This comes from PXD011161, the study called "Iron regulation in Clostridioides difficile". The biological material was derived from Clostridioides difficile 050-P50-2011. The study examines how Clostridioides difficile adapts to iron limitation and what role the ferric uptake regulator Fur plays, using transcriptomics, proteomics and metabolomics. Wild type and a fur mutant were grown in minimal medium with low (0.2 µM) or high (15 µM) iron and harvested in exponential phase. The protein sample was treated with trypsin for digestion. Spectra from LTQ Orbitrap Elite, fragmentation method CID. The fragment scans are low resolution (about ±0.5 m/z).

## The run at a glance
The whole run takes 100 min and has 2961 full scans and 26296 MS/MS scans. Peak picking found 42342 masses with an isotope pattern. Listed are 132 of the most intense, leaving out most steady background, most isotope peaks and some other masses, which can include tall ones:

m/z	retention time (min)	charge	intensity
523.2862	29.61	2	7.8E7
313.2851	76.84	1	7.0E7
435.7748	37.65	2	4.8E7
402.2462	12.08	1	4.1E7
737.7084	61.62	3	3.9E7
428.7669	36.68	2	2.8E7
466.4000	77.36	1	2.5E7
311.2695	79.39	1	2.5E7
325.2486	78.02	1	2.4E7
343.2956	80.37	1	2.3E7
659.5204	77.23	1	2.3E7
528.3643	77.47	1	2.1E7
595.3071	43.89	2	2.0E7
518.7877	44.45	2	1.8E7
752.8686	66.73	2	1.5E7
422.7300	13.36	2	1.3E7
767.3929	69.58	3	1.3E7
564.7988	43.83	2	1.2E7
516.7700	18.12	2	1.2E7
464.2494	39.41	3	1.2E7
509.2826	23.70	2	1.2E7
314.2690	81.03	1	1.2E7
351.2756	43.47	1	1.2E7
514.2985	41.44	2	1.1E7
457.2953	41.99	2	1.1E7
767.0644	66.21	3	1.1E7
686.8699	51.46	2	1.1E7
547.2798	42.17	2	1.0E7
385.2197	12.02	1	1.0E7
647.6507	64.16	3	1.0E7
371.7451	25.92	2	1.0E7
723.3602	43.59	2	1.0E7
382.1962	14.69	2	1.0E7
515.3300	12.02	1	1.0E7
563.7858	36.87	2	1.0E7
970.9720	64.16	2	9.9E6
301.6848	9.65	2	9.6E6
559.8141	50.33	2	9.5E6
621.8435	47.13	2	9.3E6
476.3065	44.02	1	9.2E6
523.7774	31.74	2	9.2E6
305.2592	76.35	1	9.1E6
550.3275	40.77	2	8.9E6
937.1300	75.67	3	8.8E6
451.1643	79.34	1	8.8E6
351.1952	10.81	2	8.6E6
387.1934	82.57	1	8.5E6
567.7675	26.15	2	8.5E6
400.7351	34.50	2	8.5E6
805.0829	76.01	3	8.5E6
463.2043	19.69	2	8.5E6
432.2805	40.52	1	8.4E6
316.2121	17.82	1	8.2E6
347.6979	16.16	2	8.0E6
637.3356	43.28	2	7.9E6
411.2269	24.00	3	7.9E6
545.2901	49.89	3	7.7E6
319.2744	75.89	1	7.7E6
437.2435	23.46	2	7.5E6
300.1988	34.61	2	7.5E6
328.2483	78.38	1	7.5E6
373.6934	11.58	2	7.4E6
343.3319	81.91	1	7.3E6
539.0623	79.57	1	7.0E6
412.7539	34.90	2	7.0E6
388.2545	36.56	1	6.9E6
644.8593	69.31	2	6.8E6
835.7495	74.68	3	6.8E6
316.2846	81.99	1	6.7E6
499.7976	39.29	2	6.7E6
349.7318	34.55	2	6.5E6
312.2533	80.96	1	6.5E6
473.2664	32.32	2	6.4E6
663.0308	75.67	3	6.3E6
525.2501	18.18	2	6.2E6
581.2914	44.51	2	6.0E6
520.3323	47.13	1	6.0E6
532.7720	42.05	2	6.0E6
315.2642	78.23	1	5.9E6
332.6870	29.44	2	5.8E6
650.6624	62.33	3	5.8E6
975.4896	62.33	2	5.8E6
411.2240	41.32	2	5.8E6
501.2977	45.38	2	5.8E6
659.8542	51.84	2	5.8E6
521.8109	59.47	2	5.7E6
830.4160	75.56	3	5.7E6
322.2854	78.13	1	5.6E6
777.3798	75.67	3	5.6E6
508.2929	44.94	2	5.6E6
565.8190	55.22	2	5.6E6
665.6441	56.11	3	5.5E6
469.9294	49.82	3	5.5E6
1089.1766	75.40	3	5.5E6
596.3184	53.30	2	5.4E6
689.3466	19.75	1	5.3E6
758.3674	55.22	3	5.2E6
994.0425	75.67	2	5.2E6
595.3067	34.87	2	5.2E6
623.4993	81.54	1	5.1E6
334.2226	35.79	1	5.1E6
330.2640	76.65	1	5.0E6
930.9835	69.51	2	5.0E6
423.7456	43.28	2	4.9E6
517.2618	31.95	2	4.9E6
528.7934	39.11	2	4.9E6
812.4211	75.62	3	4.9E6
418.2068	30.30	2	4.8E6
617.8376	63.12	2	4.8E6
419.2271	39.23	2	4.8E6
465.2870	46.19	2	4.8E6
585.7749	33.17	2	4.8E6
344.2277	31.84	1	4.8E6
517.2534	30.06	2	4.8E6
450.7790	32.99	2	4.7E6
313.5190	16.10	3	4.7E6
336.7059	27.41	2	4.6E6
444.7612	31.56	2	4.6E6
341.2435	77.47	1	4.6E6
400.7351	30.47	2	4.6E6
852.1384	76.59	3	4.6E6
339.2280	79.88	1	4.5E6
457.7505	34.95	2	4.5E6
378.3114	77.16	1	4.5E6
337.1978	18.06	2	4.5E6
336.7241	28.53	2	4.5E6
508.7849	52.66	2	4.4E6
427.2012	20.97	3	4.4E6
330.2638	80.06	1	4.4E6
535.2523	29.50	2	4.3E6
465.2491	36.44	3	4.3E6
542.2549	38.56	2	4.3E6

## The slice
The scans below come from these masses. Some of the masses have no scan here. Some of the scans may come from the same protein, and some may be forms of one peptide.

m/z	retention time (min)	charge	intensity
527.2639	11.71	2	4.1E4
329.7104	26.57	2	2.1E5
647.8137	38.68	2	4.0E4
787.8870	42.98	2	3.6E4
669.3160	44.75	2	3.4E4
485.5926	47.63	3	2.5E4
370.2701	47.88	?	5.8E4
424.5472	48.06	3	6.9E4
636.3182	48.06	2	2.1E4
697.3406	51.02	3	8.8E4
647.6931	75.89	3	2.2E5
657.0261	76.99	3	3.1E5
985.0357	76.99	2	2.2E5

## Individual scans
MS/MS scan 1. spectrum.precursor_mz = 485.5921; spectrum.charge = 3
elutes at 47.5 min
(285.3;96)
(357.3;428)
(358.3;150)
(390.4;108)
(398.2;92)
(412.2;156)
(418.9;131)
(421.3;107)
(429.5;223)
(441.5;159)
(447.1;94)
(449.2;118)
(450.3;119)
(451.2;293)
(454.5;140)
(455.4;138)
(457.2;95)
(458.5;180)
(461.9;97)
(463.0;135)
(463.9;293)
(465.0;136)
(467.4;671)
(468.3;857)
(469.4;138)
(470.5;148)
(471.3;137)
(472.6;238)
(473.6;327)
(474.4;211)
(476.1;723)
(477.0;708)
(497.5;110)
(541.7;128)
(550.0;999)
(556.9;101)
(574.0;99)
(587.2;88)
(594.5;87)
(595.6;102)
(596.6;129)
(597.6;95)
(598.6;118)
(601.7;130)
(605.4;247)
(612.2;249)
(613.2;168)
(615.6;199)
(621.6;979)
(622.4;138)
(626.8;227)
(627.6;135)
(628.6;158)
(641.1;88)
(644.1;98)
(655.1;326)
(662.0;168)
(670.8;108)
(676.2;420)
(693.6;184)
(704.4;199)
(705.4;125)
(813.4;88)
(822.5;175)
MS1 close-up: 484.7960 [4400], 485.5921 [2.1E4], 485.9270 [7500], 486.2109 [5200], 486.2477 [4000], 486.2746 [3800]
Peak identities: 357.3 y3 | 556.9 y9++ | 621.6 y10++ | 550.0 b9++ | 598.6 b10++ | 655.1 b11++ | 358.3 y3 M+1
Leading candidate: NVEHDFLKDPIK, probability 0.75
Source protein: Cytosol non-specific dipeptidase (pepD, A0AAX3H1M4), if the peptide is right

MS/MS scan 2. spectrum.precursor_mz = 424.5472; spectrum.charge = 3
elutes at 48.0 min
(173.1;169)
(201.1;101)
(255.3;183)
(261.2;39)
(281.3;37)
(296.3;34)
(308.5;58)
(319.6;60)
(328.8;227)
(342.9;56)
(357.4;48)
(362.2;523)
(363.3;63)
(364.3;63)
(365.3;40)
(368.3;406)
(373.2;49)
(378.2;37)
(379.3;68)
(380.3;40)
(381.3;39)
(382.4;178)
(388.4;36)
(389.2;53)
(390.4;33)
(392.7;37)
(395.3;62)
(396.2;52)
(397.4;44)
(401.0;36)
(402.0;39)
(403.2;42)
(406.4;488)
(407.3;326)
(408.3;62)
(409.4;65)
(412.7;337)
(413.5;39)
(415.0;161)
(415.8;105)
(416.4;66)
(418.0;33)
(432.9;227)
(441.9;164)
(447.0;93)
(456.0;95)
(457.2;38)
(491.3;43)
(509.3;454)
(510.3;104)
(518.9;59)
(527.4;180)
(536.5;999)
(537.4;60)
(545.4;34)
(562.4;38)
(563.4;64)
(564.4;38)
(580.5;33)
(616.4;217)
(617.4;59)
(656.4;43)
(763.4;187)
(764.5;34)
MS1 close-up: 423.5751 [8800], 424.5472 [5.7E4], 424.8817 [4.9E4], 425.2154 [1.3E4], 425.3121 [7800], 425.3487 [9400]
Peak identities: 261.2 y2 | 362.2 y3 | 509.3 y4 | 255.3 y4++ | 656.4 y5 | 328.8 y5++ | 415.0 y7++ | 536.5 y9++ | 201.1 b2 | 616.4 b6 | 763.4 b7 | 382.4 b7++ | 456.0 b8++ | 491.3 y4-H2O | 527.4 y9-H2O++ | 447.0 b8-H2O++ | 173.1 a2 | 363.3 y3 M+1 | 510.3 y4 M+1 | 617.4 b6 M+1 | 764.5 b7 M+1
Leading candidate: SIKDGDFFTNK, probability 0.99
Source protein: 2,3-bisphosphoglycerate-independent phosphoglycerate mutase (gpmI, Q181T7)

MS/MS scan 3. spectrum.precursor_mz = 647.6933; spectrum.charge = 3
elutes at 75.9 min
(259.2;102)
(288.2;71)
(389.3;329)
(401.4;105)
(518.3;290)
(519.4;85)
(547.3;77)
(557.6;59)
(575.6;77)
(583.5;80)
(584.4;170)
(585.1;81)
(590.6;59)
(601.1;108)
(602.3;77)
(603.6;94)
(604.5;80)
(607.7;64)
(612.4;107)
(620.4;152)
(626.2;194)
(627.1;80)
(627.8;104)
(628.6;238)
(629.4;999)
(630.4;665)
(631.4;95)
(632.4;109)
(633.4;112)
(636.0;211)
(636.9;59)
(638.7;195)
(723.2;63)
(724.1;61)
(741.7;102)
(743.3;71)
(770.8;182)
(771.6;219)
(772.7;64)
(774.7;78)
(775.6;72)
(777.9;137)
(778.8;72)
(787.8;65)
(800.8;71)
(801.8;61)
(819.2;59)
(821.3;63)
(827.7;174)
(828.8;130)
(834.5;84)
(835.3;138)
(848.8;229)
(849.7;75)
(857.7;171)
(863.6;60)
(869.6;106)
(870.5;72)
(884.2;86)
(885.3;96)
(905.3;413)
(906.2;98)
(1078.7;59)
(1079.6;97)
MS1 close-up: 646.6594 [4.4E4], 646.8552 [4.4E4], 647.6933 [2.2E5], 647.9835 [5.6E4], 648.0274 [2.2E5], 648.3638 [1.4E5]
Peak identities: 288.2 y2 | 401.4 y3 | 628.6 y5 | 857.7 y15++ | 869.6 b8 | 557.6 b10++ | 827.7 b15++ | 884.2 b16++ | 848.8 y15-H2O++ | 905.3 y16-H2O++ | 601.1 y10++ or b11++ | 741.7 y6 or b7 | 870.5 b8 M+1
Leading candidate: NLGLETIQDESLNIIIR, probability 0.99
Source protein: Cytosol non-specific dipeptidase (pepD, A0AAX3H1M4)

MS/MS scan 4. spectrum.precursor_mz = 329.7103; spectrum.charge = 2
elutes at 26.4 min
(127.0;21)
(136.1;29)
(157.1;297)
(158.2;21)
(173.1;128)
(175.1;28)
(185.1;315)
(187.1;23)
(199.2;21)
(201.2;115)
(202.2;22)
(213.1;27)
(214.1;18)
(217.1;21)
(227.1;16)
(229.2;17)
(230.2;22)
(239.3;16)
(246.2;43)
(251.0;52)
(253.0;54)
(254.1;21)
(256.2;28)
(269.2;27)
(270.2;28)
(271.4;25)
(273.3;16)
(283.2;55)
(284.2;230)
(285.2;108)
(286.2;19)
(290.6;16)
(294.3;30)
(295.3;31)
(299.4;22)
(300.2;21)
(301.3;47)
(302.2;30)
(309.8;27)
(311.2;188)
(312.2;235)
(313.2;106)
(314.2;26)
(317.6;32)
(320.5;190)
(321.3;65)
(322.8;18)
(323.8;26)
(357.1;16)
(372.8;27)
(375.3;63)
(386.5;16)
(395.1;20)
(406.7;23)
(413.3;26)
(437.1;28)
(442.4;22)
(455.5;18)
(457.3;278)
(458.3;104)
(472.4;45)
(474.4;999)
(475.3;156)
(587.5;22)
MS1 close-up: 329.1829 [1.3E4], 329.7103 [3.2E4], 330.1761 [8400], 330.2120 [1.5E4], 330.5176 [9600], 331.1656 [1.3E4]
Peak identities: no assignments
Leading candidate: no reliable match

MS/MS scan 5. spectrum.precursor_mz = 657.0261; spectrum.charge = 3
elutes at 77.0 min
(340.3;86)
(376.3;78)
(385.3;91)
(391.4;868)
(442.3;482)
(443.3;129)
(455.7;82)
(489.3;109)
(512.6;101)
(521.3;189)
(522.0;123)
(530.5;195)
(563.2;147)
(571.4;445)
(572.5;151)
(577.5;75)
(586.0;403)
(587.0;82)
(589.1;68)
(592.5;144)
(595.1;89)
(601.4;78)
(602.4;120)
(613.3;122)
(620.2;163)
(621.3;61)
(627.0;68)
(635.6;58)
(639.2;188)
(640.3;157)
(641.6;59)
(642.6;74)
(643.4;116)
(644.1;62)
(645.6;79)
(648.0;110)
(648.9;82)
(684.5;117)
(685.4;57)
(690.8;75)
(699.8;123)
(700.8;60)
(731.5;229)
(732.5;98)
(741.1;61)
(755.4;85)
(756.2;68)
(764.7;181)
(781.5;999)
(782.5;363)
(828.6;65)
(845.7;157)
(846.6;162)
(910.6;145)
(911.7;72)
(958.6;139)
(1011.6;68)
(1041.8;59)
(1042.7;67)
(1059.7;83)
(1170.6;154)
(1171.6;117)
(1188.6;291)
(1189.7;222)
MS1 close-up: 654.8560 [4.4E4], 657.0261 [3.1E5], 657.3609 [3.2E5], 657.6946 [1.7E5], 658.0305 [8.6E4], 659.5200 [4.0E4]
Peak identities: 385.3 y3 | 442.3 y4 | 571.4 y5 | 684.5 y6 | 781.5 y7 | 391.4 y7++ | 910.6 y8 | 455.7 y8++ | 1011.6 y9 | 563.2 y10++ | 620.2 y11++ | 741.1 y13++ | 376.3 b3 | 489.3 b4 | 602.4 b5 | 731.5 b6 | 958.6 b8 | 1059.7 b9 | 530.5 b9++ | 1188.6 b10 | 595.1 b10++ | 643.4 b11++ | 764.7 b13++ | 828.6 b7-NH3 | 586.0 b10-H2O++ | 443.3 y4 M+1 | 572.5 y5 M+1 | 685.4 y6 M+1 | 732.5 b6 M+1 | 782.5 y7 M+1 | 911.7 y8 M+1 | 1189.7 b10 M+1
Leading candidate: IFDILENLTEPIEGPIR, probability 0.99
Source protein: YGGT family (BN1095_620047, A0A031WAK8)

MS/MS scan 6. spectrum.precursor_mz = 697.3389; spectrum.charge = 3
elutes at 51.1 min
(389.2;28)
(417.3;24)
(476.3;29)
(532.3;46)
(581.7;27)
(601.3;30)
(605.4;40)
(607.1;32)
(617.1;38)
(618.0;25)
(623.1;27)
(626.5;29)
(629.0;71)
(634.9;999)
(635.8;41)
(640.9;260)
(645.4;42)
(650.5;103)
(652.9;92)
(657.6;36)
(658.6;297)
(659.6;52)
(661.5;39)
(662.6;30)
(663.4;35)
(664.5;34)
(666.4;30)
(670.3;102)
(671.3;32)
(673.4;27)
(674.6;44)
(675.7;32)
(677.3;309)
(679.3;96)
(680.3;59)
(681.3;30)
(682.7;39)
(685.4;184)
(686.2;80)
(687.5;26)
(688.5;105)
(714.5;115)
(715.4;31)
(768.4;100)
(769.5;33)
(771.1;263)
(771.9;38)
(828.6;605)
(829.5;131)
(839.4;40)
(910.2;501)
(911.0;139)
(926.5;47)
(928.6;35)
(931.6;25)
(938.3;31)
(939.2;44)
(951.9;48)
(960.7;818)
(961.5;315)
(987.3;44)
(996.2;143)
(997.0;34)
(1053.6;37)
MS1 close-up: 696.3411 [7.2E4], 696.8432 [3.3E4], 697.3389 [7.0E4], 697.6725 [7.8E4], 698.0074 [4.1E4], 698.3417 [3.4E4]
Peak identities: 476.3 y4 | 605.4 y5 | 768.4 y6 | 839.4 y7 | 926.5 y8 | 650.5 y11++ | 714.5 y12++ | 771.1 y13++ | 828.6 y14++ | 910.2 y15++ | 960.7 y16++ | 640.9 y16+++ | 996.2 y17++ | 663.4 b6 | 417.3 b4-H2O | 532.3 b5-H2O | 652.9 b12-H2O++ | 769.5 y6 M+1
Leading candidate: VATYDLKPEM[Oxidation]SAYELTDK, probability 0.99
Source protein: 2,3-bisphosphoglycerate-independent phosphoglycerate mutase (gpmI, Q181T7)

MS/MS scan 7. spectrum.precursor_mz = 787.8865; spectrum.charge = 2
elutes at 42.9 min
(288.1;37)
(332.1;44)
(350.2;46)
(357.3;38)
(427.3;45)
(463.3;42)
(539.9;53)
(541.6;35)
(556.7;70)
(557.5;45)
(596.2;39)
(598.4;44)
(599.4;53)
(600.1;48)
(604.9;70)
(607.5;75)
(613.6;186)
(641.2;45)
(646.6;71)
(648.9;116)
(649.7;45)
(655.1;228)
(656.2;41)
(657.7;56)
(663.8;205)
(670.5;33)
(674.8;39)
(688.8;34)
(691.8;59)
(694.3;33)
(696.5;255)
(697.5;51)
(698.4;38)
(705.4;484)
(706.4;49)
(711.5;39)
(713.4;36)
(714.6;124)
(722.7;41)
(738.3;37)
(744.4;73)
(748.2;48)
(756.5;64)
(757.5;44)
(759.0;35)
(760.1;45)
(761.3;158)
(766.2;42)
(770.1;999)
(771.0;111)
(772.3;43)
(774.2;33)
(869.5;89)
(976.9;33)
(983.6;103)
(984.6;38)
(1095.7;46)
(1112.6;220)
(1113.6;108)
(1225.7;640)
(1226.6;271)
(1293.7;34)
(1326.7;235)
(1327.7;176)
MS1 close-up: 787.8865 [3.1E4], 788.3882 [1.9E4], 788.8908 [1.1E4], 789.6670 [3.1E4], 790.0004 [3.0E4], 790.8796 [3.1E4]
Peak identities: 350.2 y3 | 463.3 y4 | 357.3 b3 | 756.5 b6 | 869.5 b7 | 983.6 b8 | 1112.6 b9 | 1225.7 b10 | 613.6 b10++ | 1326.7 b11 | 663.8 b11++ | 714.6 b12++ | 738.3 b6-H2O | 705.4 b12-H2O++ | 984.6 b8 M+1 | 1113.6 b9 M+1 | 1226.6 b10 M+1 | 1327.7 b11 M+1
Leading candidate: LNENERLNEITTE, probability 0.99
Source protein: Multidrug export protein MepA (KRQ00_002873, A0A9P3TUJ5)

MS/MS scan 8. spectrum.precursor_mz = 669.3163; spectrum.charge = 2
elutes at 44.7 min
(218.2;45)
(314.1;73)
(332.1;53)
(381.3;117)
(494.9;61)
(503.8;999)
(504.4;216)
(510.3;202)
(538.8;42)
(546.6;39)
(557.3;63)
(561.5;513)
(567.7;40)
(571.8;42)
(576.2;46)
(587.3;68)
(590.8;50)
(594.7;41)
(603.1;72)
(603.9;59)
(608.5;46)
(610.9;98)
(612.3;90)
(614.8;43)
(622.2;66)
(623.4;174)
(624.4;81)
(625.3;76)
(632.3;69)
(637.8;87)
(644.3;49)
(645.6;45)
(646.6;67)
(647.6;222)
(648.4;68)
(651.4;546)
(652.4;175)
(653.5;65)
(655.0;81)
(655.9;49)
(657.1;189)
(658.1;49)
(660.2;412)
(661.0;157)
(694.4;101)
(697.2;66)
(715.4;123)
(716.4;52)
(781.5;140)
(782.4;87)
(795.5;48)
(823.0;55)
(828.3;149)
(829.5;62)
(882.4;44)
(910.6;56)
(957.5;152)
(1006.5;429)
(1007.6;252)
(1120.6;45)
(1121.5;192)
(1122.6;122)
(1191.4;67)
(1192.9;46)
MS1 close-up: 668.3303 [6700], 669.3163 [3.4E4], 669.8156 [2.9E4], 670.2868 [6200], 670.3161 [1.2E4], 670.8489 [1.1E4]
Peak identities: 218.2 y2 | 381.3 y3 | 510.3 y4 | 623.4 y5 | 694.4 y6 | 781.5 y7 | 1006.5 y9 | 503.8 y9++ | 1121.5 y10 | 561.5 y10++ | 332.1 b3 | 557.3 b5 | 644.3 b6 | 715.4 b7 | 828.3 b8 | 957.5 b9 | 1120.6 b10 | 1191.4 b11 | 314.1 b3-H2O | 697.2 b7-H2O | 660.2 parent-H2O++ | 624.4 y5 M+1 | 716.4 b7 M+1 | 782.4 y7 M+1 | 829.5 b8 M+1 | 1007.6 y9 M+1 | 1122.6 y10 M+1
Leading candidate: DTDPQSALEYAK, probability 0.99
Source protein: 2,3-bisphosphoglycerate-independent phosphoglycerate mutase (gpmI, Q181T7)

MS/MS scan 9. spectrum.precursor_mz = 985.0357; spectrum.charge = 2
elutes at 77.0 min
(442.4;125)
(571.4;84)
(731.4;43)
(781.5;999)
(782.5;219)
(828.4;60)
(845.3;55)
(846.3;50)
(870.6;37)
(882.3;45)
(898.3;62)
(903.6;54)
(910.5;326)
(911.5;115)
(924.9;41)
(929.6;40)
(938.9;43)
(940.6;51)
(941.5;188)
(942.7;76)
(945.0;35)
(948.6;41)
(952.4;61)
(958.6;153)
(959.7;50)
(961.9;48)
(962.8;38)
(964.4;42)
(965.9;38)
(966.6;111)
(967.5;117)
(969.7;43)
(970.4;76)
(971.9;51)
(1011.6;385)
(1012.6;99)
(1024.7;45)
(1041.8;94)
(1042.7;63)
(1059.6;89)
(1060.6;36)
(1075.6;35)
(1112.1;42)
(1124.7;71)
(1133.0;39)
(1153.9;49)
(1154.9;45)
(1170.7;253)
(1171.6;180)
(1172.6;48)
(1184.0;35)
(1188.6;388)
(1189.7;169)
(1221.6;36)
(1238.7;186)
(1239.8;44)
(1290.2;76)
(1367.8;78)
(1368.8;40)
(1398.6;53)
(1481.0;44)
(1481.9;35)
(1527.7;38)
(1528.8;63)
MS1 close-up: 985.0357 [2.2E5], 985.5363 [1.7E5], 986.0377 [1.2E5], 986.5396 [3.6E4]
The same neutral mass as scan 5, in a different charge state and at about the same time. Recurring here: that scan's b8, b9, b10, y4, y5, y7, y8 and y9.
Peak identities: 442.4 y4 | 571.4 y5 | 781.5 y7 | 910.5 y8 | 1011.6 y9 | 1124.7 y10 | 1238.7 y11 | 1367.8 y12 | 1481.0 y13 | 731.4 b6 | 958.6 b8 | 1059.6 b9 | 1188.6 b10 | 828.4 b7-NH3 | 940.6 b8-H2O | 941.5 b8-NH3 | 1170.7 b10-H2O | 782.5 y7 M+1 | 911.5 y8 M+1 | 959.7 b8 M+1 | 1012.6 y9 M+1 | 1060.6 b9 M+1 | 1189.7 b10 M+1 | 1239.8 y11 M+1 | 1368.8 y12 M+1 | 1481.9 y13 M+1
Leading candidate: IFDILENLTEPIEGPIR, probability 0.99
Source protein: YGGT family (BN1095_620047, A0A031WAK8)

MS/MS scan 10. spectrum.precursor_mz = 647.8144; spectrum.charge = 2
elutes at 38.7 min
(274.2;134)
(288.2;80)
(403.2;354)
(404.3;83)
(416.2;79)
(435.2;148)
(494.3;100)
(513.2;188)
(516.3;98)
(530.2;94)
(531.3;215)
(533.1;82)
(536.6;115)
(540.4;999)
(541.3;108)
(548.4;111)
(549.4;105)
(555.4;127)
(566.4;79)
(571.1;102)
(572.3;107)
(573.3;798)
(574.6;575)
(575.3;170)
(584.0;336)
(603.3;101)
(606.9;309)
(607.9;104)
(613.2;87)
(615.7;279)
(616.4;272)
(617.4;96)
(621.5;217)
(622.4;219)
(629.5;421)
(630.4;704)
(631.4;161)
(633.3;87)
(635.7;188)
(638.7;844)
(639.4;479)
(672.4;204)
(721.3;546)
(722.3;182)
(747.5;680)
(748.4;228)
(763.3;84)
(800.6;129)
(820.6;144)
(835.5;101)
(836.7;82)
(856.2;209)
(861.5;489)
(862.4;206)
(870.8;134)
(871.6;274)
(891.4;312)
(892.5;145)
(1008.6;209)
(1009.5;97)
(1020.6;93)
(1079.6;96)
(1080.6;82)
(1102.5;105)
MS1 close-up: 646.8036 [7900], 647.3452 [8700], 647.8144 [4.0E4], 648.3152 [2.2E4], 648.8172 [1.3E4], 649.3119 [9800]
Peak identities: 288.2 y2 | 435.2 y3 | 536.6 y4 | 747.5 y6 | 861.5 y7 | 1008.6 y8 | 555.4 y9++ | 584.0 y10++ | 548.4 b6 | 416.2 b5-H2O | 530.2 b6-H2O | 531.3 b6-NH3 | 1102.5 b11-H2O | 638.7 parent-H2O++ | 748.4 y6 M+1 | 862.4 y7 M+1 | 1009.5 y8 M+1
Leading candidate: GAGTM[Oxidation]NPNTFLR, probability 0.99
Source protein: Glycine--tRNA ligase alpha subunit (glyQ, Q182B9)

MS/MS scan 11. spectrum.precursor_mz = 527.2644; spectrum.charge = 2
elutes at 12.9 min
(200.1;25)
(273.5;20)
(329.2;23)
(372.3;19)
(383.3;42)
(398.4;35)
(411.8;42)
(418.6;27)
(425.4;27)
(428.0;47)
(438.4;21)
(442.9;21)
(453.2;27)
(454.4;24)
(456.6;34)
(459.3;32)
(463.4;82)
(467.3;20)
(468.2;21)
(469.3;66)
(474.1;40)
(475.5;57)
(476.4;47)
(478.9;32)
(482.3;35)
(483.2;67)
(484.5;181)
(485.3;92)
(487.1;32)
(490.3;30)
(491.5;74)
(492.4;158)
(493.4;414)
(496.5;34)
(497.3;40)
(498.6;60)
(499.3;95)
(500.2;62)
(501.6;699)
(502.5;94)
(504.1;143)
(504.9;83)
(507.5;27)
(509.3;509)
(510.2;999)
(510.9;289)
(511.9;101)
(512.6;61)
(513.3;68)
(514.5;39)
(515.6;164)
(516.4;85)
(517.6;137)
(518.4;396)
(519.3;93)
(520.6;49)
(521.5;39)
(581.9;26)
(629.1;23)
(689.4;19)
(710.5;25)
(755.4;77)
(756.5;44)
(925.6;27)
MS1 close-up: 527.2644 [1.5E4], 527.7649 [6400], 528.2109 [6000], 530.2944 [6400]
Peak identities: no assignments
Leading candidate: unidentified

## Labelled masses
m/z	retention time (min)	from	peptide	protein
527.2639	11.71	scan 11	unknown	-
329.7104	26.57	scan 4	unknown	-
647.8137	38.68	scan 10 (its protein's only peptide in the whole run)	GAGTM[Oxidation]NPNTFLR	glyQ (rests on one peptide)
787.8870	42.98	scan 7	LNENERLNEITTE	Multidrug export protein MepA (A0A9P3TUJ5)
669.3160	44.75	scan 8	DTDPQSALEYAK	gpmI
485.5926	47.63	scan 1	NVEHDFLKDPIK (uncertain)	pepD, if the peptide is right
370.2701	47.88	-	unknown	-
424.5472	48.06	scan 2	SIKDGDFFTNK	gpmI
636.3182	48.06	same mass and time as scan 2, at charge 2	SIKDGDFFTNK	gpmI
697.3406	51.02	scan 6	VATYDLKPEM[Oxidation]SAYELTDK	gpmI
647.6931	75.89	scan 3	NLGLETIQDESLNIIIR	pepD
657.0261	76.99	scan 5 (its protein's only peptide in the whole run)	IFDILENLTEPIEGPIR	YGGT family (A0A031WAK8) (rests on one peptide)
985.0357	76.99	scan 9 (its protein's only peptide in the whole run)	IFDILENLTEPIEGPIR	YGGT family (A0A031WAK8) (rests on one peptide)

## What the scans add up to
- Scans 2, 6 and 8: 3 peptides of 2,3-bisphosphoglycerate-independent phosphoglycerate mutase (gpmI, Q181T7). These scans cover residues 85-95, 152-163 and 360-377 of its 510 residues.